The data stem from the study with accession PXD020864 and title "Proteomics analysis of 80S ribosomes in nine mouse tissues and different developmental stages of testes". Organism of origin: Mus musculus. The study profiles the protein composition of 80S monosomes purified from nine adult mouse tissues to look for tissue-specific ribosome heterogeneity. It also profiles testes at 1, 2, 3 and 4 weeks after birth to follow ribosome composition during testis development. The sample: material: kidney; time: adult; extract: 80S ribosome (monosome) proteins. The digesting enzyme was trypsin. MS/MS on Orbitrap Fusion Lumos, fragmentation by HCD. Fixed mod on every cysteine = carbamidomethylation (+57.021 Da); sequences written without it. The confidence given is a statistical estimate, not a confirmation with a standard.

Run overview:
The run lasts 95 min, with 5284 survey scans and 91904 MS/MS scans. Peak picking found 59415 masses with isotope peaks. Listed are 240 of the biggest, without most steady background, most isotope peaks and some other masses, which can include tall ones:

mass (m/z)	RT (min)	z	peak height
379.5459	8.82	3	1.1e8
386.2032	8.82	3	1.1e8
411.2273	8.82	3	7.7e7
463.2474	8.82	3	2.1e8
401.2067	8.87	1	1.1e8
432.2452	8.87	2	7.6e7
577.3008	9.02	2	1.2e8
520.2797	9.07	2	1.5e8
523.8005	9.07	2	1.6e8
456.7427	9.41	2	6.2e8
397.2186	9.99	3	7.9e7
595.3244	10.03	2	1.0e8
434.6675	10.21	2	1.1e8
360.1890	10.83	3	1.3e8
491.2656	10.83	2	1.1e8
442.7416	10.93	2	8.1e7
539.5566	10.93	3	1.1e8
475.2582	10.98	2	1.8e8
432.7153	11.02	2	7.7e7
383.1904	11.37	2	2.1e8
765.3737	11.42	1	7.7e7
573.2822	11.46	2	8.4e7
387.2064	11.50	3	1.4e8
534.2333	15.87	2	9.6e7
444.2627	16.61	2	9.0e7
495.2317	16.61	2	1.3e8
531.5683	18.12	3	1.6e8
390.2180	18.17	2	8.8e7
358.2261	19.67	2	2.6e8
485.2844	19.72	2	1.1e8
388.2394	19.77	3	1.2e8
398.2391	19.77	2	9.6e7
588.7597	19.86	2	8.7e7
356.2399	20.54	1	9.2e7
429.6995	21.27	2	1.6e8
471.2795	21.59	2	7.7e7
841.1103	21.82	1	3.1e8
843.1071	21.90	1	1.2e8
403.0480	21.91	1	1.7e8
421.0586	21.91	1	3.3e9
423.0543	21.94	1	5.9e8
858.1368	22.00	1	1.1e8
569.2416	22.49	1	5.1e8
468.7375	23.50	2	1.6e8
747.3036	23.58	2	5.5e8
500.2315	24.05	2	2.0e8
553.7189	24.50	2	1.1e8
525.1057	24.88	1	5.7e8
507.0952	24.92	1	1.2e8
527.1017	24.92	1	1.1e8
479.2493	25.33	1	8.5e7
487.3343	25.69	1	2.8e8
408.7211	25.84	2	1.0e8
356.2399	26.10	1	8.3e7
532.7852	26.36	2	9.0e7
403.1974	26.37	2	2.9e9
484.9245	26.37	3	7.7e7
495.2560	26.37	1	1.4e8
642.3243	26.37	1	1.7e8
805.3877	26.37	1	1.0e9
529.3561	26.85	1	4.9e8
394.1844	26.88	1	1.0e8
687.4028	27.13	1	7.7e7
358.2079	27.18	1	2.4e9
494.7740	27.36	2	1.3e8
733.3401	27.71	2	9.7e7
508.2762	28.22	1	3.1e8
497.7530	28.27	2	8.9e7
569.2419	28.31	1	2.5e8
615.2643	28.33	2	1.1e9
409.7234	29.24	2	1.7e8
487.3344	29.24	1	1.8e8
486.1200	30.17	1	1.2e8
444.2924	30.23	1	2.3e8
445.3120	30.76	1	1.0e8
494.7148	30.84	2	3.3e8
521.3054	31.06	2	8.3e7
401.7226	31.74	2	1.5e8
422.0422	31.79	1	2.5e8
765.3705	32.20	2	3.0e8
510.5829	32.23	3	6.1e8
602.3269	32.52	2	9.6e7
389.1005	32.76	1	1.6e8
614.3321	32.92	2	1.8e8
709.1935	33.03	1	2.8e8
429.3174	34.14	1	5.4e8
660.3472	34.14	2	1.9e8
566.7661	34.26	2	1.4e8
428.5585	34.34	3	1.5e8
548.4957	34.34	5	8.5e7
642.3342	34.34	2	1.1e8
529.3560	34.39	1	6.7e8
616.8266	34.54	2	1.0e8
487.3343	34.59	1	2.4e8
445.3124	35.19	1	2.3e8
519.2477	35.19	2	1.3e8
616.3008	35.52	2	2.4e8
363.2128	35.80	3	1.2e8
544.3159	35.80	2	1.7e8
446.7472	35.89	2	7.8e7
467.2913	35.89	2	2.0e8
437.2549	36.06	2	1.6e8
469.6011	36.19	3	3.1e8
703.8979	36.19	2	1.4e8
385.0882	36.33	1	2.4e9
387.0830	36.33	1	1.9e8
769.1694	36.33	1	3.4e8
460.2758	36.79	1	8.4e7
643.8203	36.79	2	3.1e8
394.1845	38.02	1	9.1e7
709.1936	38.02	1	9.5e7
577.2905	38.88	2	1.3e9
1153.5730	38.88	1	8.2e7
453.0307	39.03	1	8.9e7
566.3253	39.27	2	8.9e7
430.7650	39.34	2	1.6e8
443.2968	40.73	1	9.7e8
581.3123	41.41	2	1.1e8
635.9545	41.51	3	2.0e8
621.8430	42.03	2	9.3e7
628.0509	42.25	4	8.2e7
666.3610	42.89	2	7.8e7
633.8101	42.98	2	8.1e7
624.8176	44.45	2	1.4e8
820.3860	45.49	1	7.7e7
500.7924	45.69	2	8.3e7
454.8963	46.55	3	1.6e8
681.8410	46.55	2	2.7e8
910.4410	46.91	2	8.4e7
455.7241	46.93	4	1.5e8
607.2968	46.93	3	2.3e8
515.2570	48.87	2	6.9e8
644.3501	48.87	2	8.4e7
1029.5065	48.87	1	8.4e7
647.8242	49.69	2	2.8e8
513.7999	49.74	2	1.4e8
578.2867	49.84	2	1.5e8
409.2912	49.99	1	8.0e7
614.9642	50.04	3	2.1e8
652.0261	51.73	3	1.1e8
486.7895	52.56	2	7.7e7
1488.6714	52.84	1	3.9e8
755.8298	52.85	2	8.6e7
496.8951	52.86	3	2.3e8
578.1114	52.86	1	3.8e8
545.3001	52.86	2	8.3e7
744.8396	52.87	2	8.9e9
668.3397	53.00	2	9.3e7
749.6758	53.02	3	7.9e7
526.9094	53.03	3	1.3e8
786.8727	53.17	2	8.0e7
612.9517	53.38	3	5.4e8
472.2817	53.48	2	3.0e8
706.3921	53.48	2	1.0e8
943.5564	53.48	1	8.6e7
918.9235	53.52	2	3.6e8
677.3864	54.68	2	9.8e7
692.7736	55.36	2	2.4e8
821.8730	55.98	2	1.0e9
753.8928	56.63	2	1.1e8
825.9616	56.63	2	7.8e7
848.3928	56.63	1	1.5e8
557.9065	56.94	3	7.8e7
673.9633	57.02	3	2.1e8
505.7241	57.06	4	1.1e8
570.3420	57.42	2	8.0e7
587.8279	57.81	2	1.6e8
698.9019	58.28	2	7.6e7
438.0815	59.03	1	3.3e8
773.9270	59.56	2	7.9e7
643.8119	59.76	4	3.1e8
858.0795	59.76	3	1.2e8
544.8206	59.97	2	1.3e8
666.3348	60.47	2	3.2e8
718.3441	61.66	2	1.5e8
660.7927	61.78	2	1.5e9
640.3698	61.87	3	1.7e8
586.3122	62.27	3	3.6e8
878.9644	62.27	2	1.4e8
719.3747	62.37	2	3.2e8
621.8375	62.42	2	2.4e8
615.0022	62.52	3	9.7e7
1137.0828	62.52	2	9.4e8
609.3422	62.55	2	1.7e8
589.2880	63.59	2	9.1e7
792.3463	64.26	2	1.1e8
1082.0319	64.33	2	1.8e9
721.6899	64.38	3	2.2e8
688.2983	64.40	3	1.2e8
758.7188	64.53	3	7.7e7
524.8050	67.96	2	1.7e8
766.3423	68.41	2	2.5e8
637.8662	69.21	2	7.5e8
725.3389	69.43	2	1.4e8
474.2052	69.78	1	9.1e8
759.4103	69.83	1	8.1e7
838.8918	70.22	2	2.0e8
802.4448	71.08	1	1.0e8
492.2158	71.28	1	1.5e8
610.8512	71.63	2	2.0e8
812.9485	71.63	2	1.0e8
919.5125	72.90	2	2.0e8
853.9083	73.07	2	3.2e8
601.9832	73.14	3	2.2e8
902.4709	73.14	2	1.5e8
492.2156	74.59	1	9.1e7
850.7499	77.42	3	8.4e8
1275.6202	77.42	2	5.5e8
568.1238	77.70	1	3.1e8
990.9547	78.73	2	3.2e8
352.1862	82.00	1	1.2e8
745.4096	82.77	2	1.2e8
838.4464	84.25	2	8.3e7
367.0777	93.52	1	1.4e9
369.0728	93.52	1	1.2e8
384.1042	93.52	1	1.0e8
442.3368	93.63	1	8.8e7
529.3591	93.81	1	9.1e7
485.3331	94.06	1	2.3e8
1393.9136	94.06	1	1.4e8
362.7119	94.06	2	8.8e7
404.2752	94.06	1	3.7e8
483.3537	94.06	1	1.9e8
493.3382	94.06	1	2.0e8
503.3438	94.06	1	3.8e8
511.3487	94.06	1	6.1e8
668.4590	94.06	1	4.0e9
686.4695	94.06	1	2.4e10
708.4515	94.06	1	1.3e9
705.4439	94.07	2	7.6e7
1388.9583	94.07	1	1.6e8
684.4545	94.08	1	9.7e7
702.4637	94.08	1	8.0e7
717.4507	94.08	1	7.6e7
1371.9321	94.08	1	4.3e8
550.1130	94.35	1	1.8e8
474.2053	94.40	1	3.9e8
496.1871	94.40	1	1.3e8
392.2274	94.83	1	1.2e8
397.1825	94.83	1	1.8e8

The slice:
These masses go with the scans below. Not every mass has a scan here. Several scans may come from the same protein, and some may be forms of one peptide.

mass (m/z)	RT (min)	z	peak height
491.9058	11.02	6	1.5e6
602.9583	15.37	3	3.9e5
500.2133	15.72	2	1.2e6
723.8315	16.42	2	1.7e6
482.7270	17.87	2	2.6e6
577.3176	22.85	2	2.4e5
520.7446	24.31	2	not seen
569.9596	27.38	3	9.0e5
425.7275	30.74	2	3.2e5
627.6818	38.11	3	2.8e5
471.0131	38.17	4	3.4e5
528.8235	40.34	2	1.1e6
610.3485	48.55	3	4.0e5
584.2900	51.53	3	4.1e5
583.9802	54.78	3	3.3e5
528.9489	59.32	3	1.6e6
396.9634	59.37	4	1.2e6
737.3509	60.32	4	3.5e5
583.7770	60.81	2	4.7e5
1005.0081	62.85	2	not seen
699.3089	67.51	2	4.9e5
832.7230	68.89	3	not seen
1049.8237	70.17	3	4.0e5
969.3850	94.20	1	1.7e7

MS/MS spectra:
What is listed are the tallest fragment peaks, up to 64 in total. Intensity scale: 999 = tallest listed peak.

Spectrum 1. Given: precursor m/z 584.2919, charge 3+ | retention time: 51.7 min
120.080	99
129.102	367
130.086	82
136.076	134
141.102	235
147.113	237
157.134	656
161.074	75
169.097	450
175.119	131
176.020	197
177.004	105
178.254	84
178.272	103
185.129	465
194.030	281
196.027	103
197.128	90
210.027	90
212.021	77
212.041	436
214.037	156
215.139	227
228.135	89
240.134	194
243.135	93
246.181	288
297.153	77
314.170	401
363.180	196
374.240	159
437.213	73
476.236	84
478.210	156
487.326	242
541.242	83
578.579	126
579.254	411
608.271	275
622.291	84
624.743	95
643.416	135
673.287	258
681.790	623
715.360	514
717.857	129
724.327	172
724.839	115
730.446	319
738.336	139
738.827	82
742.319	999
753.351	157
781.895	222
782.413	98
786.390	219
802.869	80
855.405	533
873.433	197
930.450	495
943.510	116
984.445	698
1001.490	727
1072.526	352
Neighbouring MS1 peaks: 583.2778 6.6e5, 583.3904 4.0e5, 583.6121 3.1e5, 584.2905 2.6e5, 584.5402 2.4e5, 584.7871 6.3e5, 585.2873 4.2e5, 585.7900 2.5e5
Assigned peaks: y1 +K at 147.113 | y2 +V at 246.181 | y5 +CTD at 622.291 | y11^2 at 717.857 | y12^2 +K at 781.895 | b8 at 943.510 | b12^2 at 753.351 | b13^2 +V at 802.869 | y1-18 at 129.102 | y1-17 at 130.086 | a2 at 161.074
Plausible peptides: {"GMKDRLELWCTDVK": "90%"}
Protein: 26S proteasome non-ATPase regulatory subunit 13 (Psmd13, Q9WVJ2)
Probably mixed in: AIEIYTDMGR [z=2] - y1 at 175.119 | b2 at 185.129 | b3 at 314.170 | y3 at 363.180 | y4 at 478.210 | y5 at 579.254 | y6 at 742.319 | y7 at 855.405 | y8 at 984.445

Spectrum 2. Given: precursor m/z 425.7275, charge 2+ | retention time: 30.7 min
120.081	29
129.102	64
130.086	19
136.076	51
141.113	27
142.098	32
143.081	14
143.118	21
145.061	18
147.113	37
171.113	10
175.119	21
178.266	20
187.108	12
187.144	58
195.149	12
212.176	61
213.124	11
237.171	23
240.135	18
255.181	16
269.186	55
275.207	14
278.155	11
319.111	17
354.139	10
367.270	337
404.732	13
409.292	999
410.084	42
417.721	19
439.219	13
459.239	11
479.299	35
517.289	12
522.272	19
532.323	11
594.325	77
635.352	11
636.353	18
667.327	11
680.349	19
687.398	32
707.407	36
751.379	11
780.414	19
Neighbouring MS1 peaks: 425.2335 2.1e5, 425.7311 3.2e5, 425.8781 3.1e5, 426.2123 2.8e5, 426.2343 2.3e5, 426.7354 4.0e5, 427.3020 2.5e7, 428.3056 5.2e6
Assigned peaks: y1 +K at 147.113 | y2 +M at 278.155 | y4 +PF at 522.272 | y6 +SA at 680.349 | y7 +A at 751.379 | b2 +VA at 171.113 | y1-18 at 129.102 | y1-17 at 130.086 | b3-18 at 240.135 | a2 at 143.118 | immonium F at 120.081
Plausible peptides: {"VASAPFMK": "90%"}
Protein: ATP-binding cassette sub-family A member 9 (Abca9, Q8K449)

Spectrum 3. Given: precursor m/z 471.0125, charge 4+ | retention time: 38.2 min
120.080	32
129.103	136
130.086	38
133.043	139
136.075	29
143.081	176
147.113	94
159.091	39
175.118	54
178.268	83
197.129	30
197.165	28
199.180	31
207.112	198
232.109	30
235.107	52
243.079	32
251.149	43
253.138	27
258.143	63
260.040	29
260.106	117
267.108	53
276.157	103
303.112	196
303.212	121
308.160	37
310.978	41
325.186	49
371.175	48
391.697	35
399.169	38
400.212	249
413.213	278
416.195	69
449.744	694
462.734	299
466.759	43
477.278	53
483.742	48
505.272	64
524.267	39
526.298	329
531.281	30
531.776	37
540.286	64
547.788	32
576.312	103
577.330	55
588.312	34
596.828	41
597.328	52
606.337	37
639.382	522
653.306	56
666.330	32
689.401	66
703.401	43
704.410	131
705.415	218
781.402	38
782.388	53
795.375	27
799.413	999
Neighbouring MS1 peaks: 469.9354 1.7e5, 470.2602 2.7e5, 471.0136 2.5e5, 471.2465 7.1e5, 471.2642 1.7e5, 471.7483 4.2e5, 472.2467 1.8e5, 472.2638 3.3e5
Assigned peaks: y1 +R at 175.118 | y2 +K at 303.212 | y4 +SD at 505.272 | y4^2 at 253.138 | y5 +A at 576.312 | y6 +L at 689.401 | y10^2 at 577.330 | b8^2 at 483.742 | b9^2 +I at 540.286 | b10^2 +I at 596.828 | b9-18^2 at 531.281 | b9-17^2 at 531.776 | b10-17^2 at 588.312 | b14-17^2 at 781.402 | precursor-17^4 at 466.759 | immonium W at 159.091 | b10^2 M+1 at 597.328
Plausible peptides: {"KINGEWHTIILASDKR": "90%"}
Protein: Major urinary protein 11 (Mup11, P04938) (or a close relative)

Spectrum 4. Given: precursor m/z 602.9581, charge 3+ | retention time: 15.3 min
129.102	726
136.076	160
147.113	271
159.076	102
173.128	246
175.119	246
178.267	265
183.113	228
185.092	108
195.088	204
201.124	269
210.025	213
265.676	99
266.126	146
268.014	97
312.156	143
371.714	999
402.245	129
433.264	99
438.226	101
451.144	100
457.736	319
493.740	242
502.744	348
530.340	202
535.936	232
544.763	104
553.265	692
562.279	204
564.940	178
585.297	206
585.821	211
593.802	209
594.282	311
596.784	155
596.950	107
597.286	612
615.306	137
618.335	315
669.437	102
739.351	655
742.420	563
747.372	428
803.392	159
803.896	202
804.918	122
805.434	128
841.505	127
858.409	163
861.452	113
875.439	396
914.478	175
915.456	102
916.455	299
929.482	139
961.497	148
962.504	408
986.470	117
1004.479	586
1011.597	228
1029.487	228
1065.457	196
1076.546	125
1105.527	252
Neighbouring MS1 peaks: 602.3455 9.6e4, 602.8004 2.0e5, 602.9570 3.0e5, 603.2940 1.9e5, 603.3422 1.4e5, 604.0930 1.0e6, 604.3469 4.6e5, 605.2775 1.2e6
Assigned peaks: y1 +R at 175.119 | y3 +VQ at 402.245 | y4 +K at 530.340 | y4^2 at 265.676 | y6 +PD at 742.420 | y6^2 at 371.714 | y8 +GD at 914.478 | y8^2 at 457.736 | y9 +D at 1029.487 | y10^2 +Y at 596.784 | y13^2 +GEV at 739.351 | y14^2 +K at 803.392 | y14^3 at 535.936 | y15^3 +S at 564.940 | b6 at 615.306 | b10 at 1065.457 | precursor-18^3 at 596.950 | precursor-17^3 at 597.286 | internal YDGD at 451.144 | immonium Y at 136.076 | y14^2 M+1 at 803.896
Plausible peptides: {"NSKGEVYDGDPDKVQR": "99%"}
Protein: Mitochondrial import inner membrane translocase subunit TIM44 (Timm44, O35857)

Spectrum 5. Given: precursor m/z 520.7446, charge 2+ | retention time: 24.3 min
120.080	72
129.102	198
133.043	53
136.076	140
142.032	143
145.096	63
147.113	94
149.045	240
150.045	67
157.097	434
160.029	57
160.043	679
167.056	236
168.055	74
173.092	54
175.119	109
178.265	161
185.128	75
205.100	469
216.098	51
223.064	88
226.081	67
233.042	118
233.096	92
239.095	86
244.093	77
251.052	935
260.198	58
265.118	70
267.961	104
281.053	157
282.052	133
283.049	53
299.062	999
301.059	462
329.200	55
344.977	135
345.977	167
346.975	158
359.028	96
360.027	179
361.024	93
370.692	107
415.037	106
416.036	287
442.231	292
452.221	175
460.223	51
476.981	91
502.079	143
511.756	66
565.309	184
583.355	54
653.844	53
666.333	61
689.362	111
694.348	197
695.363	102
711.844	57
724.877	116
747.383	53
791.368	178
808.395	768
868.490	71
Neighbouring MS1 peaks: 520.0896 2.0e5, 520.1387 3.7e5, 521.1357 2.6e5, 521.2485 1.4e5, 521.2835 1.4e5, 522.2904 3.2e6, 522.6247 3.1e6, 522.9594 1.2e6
Assigned peaks: y3 +YRN at 452.221 | y4 +I at 565.309 | y5 +E at 694.348 | y6 +N at 808.395 | b2 +TM at 233.096 | y6-17 at 791.368 | a2 at 205.100 | immonium Y at 136.076
Plausible peptides: {"TMNEIYRN": "98%"}
Protein: Clustered mitochondria protein homolog (Cluh, Q5SW19)

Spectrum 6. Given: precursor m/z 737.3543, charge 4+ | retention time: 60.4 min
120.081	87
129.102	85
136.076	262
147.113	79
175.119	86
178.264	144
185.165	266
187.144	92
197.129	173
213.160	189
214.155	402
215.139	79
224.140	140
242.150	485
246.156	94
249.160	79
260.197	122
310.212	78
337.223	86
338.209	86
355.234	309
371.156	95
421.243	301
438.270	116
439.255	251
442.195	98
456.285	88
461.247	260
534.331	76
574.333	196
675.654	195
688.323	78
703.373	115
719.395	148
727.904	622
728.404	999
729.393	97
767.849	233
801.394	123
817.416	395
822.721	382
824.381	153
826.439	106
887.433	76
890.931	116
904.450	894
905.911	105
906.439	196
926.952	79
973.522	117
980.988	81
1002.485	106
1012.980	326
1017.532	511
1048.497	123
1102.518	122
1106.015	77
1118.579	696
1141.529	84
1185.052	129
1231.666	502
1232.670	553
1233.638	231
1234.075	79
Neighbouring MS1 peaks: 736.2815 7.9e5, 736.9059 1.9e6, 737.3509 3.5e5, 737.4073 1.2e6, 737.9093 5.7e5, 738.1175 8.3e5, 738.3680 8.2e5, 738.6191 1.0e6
Assigned peaks: y1 +K at 147.113 | y2 +L at 260.197 | y9 at 1102.518 | y14^2 at 824.381 | y15^2 +Y at 905.911 | b8 at 826.439 | b9 +F at 973.522 | y1-18 at 129.102 | immonium F at 120.081 | immonium Y at 136.076
Plausible peptides: {"KSPSIQGQFYYITDDTPHQSYDDLK": "90%"}
Protein: NADPH-dependent 3-keto-steroid reductase Hsd3b4 (Hsd3b4, Q61767)
Probably mixed in: QLLTLSNELSQAR [z=2] - y1 at 175.119 | b2 at 242.150 | y2 at 246.156 | b3 at 355.234 | b4 at 456.285 | y4 at 461.247 | y5 at 574.333 | y6 at 703.373 | y7 at 817.416 | y8 at 904.450 | y9 at 1017.532 | y10 at 1118.579 | y11 at 1231.666

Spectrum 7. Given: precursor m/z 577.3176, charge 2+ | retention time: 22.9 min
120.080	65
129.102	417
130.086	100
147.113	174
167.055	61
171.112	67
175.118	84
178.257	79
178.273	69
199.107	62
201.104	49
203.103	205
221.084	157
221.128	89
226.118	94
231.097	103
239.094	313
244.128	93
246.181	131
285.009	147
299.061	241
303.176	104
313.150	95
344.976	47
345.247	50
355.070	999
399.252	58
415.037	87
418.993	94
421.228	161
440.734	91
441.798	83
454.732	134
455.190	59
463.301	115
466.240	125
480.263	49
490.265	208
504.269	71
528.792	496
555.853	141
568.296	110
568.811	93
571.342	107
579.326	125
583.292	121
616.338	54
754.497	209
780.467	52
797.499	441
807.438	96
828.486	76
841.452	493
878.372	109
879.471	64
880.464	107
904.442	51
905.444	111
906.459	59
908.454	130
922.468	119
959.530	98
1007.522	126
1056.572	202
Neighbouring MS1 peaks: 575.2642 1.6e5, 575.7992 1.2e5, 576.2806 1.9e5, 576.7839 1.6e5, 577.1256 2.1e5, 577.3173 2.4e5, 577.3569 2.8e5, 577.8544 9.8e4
Assigned peaks: y1 +K at 147.113 | y2 +V at 246.181 | y3 +V at 345.247 | y5 +PE at 571.342 | y7 +EK at 828.486 | y8 +M at 959.530 | y8^2 at 480.263 | y9 +P at 1056.572 | y9^2 at 528.792 | b4 at 455.190 | b5 +K at 583.292 | b8 +PEV at 908.454 | b8^2 at 454.732 | b9 +V at 1007.522 | b9^2 at 504.269 | y1-18 at 129.102 | y1-17 at 130.086 | a8 at 880.464 | precursor-17^2 at 568.811
Plausible peptides: {"PPMEKPEVVK": "99%"}
Protein: Small ribosomal subunit protein uS19 (Rps15, P62843)

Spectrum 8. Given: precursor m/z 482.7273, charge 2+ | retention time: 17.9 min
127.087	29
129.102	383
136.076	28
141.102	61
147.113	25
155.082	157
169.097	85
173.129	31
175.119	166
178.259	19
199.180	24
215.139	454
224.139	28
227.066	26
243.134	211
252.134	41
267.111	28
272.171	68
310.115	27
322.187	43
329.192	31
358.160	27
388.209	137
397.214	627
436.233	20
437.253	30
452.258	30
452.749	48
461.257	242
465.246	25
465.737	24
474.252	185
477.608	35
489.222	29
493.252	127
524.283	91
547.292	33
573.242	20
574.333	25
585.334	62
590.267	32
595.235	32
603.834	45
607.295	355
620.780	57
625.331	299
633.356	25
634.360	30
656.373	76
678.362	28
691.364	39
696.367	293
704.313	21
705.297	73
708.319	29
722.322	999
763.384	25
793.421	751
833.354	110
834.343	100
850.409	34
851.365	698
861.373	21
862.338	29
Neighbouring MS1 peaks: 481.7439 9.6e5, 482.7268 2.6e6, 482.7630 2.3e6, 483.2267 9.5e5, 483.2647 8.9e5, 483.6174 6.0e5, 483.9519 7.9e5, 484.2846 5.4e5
Assigned peaks: y1 +R at 175.119 | y2 +F at 322.187 | y3 +N at 436.233 | y4 +G at 493.252 | y5 +N at 607.295 | y6 +D at 722.322 | y7 +E at 851.365 | b2 +IE at 243.134 | b3 +D at 358.160 | y5-17 at 590.267 | y6-18 at 704.313 | y6-17 at 705.297 | y7-18 at 833.354 | y7-17 at 834.343 | a2 at 215.139
Plausible peptides: {"IEDNGNFR": "99%"}
Protein: Major urinary protein 11 (Mup11, P04938) (or a close relative)

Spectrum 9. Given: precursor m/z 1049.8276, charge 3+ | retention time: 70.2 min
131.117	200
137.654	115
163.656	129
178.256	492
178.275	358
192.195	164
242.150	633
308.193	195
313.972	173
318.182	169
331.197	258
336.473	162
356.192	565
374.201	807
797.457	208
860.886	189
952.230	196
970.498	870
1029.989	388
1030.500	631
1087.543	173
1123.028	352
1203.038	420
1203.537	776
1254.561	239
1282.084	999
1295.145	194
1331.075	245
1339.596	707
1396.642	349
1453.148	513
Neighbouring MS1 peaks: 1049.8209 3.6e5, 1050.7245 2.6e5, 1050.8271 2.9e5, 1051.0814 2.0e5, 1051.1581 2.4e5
Assigned peaks: y9 at 970.498 | y18^2 at 1029.989 | y20^2 +AD at 1123.028 | y21^2 +C at 1203.038 | y23^2 +GT at 1282.084 | y24^2 +D at 1339.596 | y26^2 +NL at 1453.148 | b2 +LQ at 242.150 | b3 +N at 356.192 | y24-17^2 at 1331.075 | y18^2 M+1 at 1030.500 | y21^2 M+1 at 1203.537
Plausible peptides: {"LQNLDGTCADSYSFVFSRDPNGLSPETR picked at isotope +1": "90%"}
Protein: Retinol-binding protein 4 (Rbp4, Q00724)

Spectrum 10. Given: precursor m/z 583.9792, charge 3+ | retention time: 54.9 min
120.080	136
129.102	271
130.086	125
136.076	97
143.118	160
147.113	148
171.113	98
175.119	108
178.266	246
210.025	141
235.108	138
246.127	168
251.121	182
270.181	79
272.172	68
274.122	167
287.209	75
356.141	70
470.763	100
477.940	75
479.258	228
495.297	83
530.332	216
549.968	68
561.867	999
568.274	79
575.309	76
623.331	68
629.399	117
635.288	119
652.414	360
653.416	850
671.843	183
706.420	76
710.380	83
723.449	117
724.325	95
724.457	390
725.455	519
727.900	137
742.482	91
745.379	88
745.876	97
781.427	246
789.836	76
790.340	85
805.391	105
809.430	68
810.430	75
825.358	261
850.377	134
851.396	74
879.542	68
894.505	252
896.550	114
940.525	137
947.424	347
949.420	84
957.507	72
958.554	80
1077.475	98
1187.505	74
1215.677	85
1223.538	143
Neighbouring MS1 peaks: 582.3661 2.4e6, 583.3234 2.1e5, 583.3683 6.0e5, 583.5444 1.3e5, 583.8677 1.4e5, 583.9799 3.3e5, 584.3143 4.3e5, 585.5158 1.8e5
Assigned peaks: y1 +K at 147.113 | y5 at 530.332 | y6 +V at 629.399 | y7 +L at 742.482 | y9 +SE at 958.554 | y11 +EQ at 1215.677 | b13^2 at 745.876 | y1-18 at 129.102 | y1-17 at 130.086 | y7-17 at 725.455 | y13-17^2 at 727.900 | a2 at 251.121 | immonium F at 120.080
Plausible peptides: {"MFQKEQSELVAQALK": "90%"}

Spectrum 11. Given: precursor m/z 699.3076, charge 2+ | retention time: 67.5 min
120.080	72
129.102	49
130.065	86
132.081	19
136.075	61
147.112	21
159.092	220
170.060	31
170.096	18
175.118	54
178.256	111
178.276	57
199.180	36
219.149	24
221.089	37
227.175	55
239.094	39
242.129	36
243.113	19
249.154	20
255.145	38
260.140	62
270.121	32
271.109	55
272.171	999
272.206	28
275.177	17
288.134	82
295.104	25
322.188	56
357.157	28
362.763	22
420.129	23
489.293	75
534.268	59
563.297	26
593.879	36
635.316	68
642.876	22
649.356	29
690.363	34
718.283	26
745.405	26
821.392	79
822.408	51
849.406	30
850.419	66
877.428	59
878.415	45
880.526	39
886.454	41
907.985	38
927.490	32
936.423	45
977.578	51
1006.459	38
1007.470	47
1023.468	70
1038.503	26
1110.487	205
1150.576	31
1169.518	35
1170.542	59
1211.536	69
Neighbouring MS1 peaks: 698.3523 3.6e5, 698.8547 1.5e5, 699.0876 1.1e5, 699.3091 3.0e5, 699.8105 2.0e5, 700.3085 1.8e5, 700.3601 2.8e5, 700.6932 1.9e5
Assigned peaks: y1 +R at 175.118 | y2 +P at 272.171 | y4 +FD at 534.268 | y5 +T at 635.316 | y6 +W at 821.392 | y7 +D at 936.423 | y8 +S at 1023.468 | y9 +S at 1110.487 | y10 +T at 1211.536 | b2 +WT at 288.134 | y2-17 at 255.145 | b2-18 at 270.121 | b3-18 at 357.157 | a2 at 260.140 | immonium F at 120.080 | immonium W at 159.092
Plausible peptides: {"WTSSDWTFDPR": "99%"}
Protein: Kynurenine--oxoglutarate transaminase 3 (Kyat3, Q71RI9)

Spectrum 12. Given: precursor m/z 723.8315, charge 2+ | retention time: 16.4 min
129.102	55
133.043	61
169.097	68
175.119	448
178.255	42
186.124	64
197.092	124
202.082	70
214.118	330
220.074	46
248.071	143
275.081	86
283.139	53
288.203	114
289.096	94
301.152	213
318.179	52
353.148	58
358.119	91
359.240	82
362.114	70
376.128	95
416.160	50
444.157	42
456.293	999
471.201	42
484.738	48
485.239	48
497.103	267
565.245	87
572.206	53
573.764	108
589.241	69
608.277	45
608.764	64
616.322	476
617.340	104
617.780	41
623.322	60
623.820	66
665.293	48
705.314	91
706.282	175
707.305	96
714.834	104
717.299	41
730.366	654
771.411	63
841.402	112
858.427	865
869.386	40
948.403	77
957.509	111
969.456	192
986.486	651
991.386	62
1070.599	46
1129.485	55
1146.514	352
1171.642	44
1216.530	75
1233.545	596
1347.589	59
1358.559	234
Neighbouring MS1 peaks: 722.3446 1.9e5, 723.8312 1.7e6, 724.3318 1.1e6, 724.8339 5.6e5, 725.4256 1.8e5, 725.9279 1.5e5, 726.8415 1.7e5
Assigned peaks: y1 +R at 175.119 | y2 +I at 288.203 | y3 +A at 359.240 | y4 +P at 456.293 | y5 +C at 616.322 | y6 +N at 730.366 | y7 +Q at 858.427 | y8 +Q at 986.486 | y9 +C at 1146.514 | y9^2 at 573.764 | y10 +S at 1233.545 | y11 +N at 1347.589 | b2 +VN at 214.118 | b3 +S at 301.152 | b5 +CQ at 589.241 | b6 +Q at 717.299 | y7-17 at 841.402 | y8-17 at 969.456 | y9-17 at 1129.485 | y9-17^2 at 565.245 | y10-17 at 1216.530 | y10-18^2 at 608.277 | y10-17^2 at 608.764 | y11-18^2 at 665.293 | b2-17 at 197.092 | b3-18 at 283.139 | b4-17 at 444.157 | a2 at 186.124 | precursor-18^2 at 714.834 | internal PA at 169.097 | internal NS at 202.082 | internal SC-28 at 220.074 | internal SC at 248.071 | internal NC at 275.081 | internal CQ at 289.096 | internal SCQ-18 at 358.119 | internal NSC at 362.114 | internal SCQ at 376.128 | immonium C(cam) at 133.043
Plausible peptides: {"VNSCQQNCPAIR": "99%"}
Protein: Carbonic anhydrase 15 (Ca15, Q99N23)

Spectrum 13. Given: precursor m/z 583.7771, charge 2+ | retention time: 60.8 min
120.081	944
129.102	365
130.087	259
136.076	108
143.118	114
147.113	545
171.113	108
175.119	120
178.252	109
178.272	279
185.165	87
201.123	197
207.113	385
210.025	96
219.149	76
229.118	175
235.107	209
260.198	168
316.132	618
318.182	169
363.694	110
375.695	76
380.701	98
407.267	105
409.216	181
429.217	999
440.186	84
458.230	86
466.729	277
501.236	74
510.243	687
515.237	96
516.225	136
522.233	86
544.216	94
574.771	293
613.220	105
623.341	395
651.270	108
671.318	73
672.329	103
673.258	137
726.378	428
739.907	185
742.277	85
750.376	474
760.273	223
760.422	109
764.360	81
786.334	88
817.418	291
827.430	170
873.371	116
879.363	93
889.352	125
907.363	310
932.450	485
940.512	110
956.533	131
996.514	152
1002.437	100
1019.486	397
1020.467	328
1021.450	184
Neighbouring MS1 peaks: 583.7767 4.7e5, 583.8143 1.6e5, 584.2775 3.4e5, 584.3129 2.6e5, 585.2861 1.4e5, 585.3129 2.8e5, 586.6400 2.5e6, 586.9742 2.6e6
Assigned peaks: y1 +K at 147.113 | y2 +L at 260.198 | y3 +F at 407.267 | y5 +SE at 623.341 | y6^2 +H at 380.701 | y7 +G at 817.418 | y7^2 at 409.216 | y8 +D at 932.450 | y8^2 at 466.729 | y9 +S at 1019.486 | y9^2 at 510.243 | b2 +FS at 235.107 | b5 +DGH at 544.216 | b6^2 +S at 316.132 | b8 +EF at 907.363 | y1-18 at 129.102 | y1-17 at 130.087 | y9-18^2 at 501.236 | b7-18 at 742.277 | b8-18 at 889.352 | b9-18 at 1002.437 | a2 at 207.113 | a5 at 516.225 | a8 at 879.363 | precursor-18^2 at 574.771 | immonium F at 120.081
Plausible peptides: {"FSDGHSEFLK": "99%"}
Protein: Protein disulfide-isomerase A3 (Pdia3, P27773)

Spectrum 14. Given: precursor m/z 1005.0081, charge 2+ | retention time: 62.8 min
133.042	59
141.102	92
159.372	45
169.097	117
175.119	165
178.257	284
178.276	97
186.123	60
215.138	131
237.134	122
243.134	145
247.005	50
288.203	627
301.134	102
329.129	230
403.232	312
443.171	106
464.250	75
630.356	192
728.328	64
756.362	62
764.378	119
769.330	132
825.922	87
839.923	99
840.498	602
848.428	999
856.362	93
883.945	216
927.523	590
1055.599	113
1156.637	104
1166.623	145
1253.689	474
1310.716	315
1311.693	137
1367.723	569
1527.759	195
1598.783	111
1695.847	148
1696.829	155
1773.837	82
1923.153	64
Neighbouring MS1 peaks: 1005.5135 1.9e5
Assigned peaks: y1 +R at 175.119 | y2 +L at 288.203 | y3 +D at 403.232 | y5 +NI at 630.356 | y7 +PI at 840.498 | y8 +S at 927.523 | y9 +Q at 1055.599 | y10 +T at 1156.637 | y11 +P at 1253.689 | y12 +G at 1310.716 | y13 +G at 1367.723 | y14 +C at 1527.759 | y14^2 at 764.378 | y15 +A at 1598.783 | y16 +P at 1695.847 | y16^2 at 848.428 | y17^2 +A at 883.945 | b2 +EL at 243.134 | y16-17^2 at 839.923 | b5-18 at 464.250 | a2 at 215.138 | internal AP-28 at 141.102 | internal AP at 169.097 | internal PAC at 329.129 | internal PACGG at 443.171 | immonium C(cam) at 133.042
Plausible peptides: {"ELAPACGGPTQSPINIDLR": "99%"}
Protein: Carbonic anhydrase 15 (Ca15, Q99N23)

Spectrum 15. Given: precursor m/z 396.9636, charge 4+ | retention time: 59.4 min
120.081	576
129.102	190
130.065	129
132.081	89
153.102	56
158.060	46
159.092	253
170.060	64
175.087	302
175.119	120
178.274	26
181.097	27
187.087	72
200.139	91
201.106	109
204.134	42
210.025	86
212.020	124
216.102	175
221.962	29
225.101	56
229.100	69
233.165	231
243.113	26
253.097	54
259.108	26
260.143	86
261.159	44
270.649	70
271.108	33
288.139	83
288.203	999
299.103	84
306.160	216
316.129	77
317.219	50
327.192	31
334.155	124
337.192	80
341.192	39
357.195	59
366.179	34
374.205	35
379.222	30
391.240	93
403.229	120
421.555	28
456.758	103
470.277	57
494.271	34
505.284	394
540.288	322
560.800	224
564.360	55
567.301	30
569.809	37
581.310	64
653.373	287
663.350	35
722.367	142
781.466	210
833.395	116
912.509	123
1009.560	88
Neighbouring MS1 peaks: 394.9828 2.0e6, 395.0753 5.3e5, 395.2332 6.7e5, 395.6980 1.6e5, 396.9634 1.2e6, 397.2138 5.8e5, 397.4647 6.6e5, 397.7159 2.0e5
Assigned peaks: y1 +R at 175.119 | y2 +I at 288.203 | y3 +D at 403.229 | y4 +H at 540.288 | y4^2 at 270.649 | y5 +I at 653.373 | y5^2 at 327.192 | y6 +K at 781.466 | y6^2 at 391.240 | y7 +M at 912.509 | y7^2 at 456.758 | y8 +P at 1009.560 | y8^2 at 505.284 | y8^3 at 337.192 | y9^2 +E at 569.809 | b2 +LF at 261.159 | y9-18^2 at 560.800 | a2 at 233.165 | internal PM-28 at 201.106 | internal PM at 229.100 | internal MK at 260.143 | internal FW-28 at 306.160 | internal WE at 316.129 | internal FW at 334.155 | internal PMK at 357.195 | internal IHD at 366.179 | internal PMKI at 470.277 | internal KIHD at 494.271 | internal PMKIHD at 722.367 | immonium F at 120.081 | immonium W at 159.092
Plausible peptides: {"LFWEPMKIHDIR": "99%"}
Protein: Glutathione peroxidase 3 (Gpx3, P46412)

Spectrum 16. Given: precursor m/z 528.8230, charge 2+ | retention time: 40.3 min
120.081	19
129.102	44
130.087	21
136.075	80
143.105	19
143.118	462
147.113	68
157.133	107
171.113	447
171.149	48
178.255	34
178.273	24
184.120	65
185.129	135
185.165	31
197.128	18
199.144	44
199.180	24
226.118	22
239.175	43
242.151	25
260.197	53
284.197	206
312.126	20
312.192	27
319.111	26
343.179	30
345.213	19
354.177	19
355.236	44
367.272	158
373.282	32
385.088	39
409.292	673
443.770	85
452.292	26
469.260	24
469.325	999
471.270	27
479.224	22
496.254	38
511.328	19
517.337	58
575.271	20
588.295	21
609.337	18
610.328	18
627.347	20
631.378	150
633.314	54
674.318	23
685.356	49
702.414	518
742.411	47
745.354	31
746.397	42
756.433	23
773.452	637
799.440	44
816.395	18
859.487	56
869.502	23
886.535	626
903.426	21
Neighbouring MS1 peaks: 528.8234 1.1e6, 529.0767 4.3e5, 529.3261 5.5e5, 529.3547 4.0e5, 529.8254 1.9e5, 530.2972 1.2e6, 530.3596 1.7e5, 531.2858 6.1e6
Assigned peaks: y1 +K at 147.113 | y2 +L at 260.197 | y3 +I at 373.282 | y5 +GS at 517.337 | y6 +N at 631.378 | y7 +A at 702.414 | y8 +A at 773.452 | y9 +L at 886.535 | y9^2 at 443.770 | b2 +AV at 171.113 | b3 +L at 284.197 | b4 +A at 355.236 | y1-18 at 129.102 | y1-17 at 130.087 | y8-17 at 756.433 | y9-17 at 869.502 | a2 at 143.118 | internal LA-28 at 157.133 | internal LA at 185.129
Plausible peptides: {"AVLAANGSILK": "99%"}
Protein: NADPH-dependent 3-keto-steroid reductase Hsd3b4 (Hsd3b4, Q61767)

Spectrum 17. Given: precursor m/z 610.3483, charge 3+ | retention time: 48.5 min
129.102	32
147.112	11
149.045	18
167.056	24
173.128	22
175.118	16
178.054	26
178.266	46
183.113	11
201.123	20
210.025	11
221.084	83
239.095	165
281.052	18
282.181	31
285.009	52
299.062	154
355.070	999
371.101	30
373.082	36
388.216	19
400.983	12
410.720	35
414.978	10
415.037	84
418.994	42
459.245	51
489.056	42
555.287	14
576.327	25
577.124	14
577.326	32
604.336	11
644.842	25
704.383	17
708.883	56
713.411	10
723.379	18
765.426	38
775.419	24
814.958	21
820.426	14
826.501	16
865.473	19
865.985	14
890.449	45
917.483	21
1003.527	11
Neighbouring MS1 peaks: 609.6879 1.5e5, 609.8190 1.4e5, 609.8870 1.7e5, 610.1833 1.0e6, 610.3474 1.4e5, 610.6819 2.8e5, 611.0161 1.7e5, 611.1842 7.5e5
Assigned peaks: y1 +R at 175.118 | y4 +CLK at 576.327 | y5 +Q at 704.383 | y6 +A at 775.419 | y6^2 at 388.216 | y7 +D at 890.449 | y8 +L at 1003.527 | y11^2 +GDI at 644.842 | y12^2 +K at 708.883 | y13^2 +L at 765.426 | y14^2 +V at 814.958 | y15^2 +T at 865.473 | y15^3 at 577.326 | b2 +VT at 201.123 | b7 at 713.411 | b8 +I at 826.501 | b2-18 at 183.113 | b3-18 at 282.181 | a2 at 173.128 | precursor-18^3 at 604.336
Plausible peptides: {"VTVLKGDILDAQCLKR": "99%"}
Protein: NADPH-dependent 3-keto-steroid reductase Hsd3b4 (Hsd3b4, Q61767)

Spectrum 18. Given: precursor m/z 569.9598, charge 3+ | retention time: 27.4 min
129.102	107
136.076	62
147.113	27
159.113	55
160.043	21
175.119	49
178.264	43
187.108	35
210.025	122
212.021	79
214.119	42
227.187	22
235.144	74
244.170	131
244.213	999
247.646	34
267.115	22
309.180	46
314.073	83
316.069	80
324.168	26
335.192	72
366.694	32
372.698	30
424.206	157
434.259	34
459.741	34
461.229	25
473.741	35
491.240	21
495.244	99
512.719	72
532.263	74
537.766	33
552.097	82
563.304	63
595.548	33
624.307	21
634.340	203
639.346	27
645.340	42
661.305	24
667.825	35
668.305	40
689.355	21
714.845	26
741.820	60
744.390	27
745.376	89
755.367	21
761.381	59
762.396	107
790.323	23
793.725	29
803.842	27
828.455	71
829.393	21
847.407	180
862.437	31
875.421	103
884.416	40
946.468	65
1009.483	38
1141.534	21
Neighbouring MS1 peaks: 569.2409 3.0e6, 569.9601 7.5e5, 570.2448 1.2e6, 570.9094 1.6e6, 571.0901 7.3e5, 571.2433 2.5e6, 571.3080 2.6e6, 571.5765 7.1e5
Assigned peaks: y1 +K at 147.113 | y3 +ST at 335.192 | y4 +V at 434.259 | y5 +E at 563.304 | y6 +A at 634.340 | y7 +Q at 762.396 | y14^2 at 761.381 | b2 +SV at 187.108 | b3 +H at 324.168 | b4 +H at 461.229 | b5 +A at 532.263 | b6 +L at 645.340 | b7^2 +S at 366.694 | b8 +D at 847.407 | b8^2 at 424.206 | b9 +V at 946.468 | b9^2 at 473.741 | b10^2 +Q at 537.766 | y1-18 at 129.102 | y7-18 at 744.390 | y7-17 at 745.376 | y7-18^2 at 372.698 | b8-18 at 829.393 | a2 at 159.113
Plausible peptides: {"SVHHALSDVQAEVSTK": "99%"}
Protein: Multimerin-2 (Mmrn2, A6H6E2)

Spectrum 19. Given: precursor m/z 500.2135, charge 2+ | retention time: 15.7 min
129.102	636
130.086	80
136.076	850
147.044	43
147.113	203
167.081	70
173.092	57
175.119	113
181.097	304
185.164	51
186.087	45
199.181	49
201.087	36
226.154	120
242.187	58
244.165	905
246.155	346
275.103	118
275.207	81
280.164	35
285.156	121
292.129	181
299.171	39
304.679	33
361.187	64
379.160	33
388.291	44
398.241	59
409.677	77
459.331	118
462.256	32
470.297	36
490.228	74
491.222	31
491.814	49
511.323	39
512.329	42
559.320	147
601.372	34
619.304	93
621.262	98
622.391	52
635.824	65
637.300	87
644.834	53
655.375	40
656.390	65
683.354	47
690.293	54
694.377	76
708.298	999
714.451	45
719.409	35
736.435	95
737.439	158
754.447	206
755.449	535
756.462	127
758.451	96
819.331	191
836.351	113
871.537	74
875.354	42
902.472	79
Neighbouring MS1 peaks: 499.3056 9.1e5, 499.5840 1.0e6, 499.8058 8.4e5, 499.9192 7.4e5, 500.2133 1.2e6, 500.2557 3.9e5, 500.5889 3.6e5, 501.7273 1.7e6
Assigned peaks: y1 +R at 175.119 | y2 +A at 246.155 | y3 +D at 361.187 | y4 +E at 490.228 | y5 +M at 621.262 | y6 +S at 708.298 | y7 +Q at 836.351 | b2 +YQ at 292.129 | b3 +S at 379.160 | y6-18 at 690.293 | y7-17 at 819.331 | y7-18^2 at 409.677 | b2-17 at 275.103 | immonium Y at 136.076
Plausible peptides: {"YQSMEDAR": "99%"}
Protein: Carbonic anhydrase 15 (Ca15, Q99N23)
Probably mixed in: MKAEDGENYAIKK [z=3] - y1 at 147.113 | y2 at 275.207 | y3 at 388.291 | y4 at 459.331 | y5 at 622.391 | y6 at 736.435 | b8 at 875.354

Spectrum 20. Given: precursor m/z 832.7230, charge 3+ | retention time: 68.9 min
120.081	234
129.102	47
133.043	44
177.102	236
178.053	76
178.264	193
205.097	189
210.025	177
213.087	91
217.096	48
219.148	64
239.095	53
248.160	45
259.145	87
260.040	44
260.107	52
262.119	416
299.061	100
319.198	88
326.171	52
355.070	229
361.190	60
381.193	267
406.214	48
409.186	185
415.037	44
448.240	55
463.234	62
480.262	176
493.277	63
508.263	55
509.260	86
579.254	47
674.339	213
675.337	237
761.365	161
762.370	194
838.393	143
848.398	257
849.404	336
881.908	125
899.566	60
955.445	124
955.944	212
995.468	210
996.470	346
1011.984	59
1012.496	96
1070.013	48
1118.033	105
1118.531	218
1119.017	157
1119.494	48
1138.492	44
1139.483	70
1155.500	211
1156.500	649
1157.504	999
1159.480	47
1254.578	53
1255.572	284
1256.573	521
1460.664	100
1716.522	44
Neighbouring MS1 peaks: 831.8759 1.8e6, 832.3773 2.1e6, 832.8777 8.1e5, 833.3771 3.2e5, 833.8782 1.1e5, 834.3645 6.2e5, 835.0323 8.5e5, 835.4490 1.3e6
Assigned peaks: y9 at 1119.494 | y12^2 +VRF at 761.365 | y14^2 +PG at 838.393 | y15^2 +S at 881.908 | y16^2 +F at 955.445 | y17^2 +I at 1011.984 | y19^2 +PD at 1118.033 | b2 +FN at 262.119 | immonium F at 120.081 | immonium C(cam) at 133.043 | y16^2 M+1 at 955.944 | y19^2 M+1 at 1118.531
Plausible peptides: {"FNPDIFSPGVRFPESCQDEVR": "90%"}
Protein: Clustered mitochondria protein homolog (Cluh, Q5SW19)
Probably mixed in: GFGFVCFSSPEEATK [z=2] - b2 at 205.097 | y2 at 248.160 | y3 at 319.198 | b4 at 409.186 | y4 at 448.240 | y6 at 674.339 | y8 at 848.398 | y9 at 995.468 | y10 at 1155.500

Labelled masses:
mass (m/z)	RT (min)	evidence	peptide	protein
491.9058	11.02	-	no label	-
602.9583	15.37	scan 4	NSKGEVYDGDPDKVQR	Timm44
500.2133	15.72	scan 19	YQSMEDAR	Ca15
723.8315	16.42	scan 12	VNSCQQNCPAIR	Ca15
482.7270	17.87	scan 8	IEDNGNFR	Mup11 (or a close relative)
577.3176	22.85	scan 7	PPMEKPEVVK	Rps15
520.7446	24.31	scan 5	TMNEIYRN	Cluh
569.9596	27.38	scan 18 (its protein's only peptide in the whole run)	SVHHALSDVQAEVSTK	Mmrn2 (rests on one peptide)
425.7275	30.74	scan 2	VASAPFMK	Abca9
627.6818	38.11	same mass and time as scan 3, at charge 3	KINGEWHTIILASDKR	Mup11 (or a close relative)
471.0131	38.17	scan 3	KINGEWHTIILASDKR	Mup11 (or a close relative)
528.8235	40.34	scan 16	AVLAANGSILK	Hsd3b4
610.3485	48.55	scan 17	VTVLKGDILDAQCLKR	Hsd3b4
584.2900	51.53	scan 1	GMKDRLELWCTDVK	Psmd13
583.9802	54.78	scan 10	MFQKEQSELVAQALK	-
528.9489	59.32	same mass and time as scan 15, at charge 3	LFWEPMKIHDIR	Gpx3
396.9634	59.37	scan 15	LFWEPMKIHDIR	Gpx3
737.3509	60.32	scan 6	KSPSIQGQFYYITDDTPHQSYDDLK	Hsd3b4
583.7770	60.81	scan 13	FSDGHSEFLK	Pdia3
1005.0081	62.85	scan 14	ELAPACGGPTQSPINIDLR	Ca15
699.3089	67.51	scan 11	WTSSDWTFDPR	Kyat3
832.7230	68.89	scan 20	FNPDIFSPGVRFPESCQDEVR	Cluh
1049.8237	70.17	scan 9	LQNLDGTCADSYSFVFSRDPNGLSPETR picked at isotope +1	Rbp4
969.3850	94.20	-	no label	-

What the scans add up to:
- Scans 3 and 8: 2 peptides of Major urinary protein 11 (Mup11, P04938). These scans cover residues 33-48 and 51-58 of its 181 residues. Each could also come from a close relative.
- Scans 5 and 20: 2 peptides of Clustered mitochondria protein homolog (Cluh, Q5SW19). These scans cover residues 719-739 and 1209-1216 of its 1315 residues.
- Scans 6, 16 and 17: 3 peptides of NADPH-dependent 3-keto-steroid reductase Hsd3b4 (Hsd3b4, Q61767). These scans cover residues 56-71, 165-175 and 245-269 of its 373 residues.
- Scans 12, 14 and 19: 3 peptides of Carbonic anhydrase 15 (Ca15, Q99N23). These scans cover residues 41-59, 96-107 and 155-162 of its 324 residues.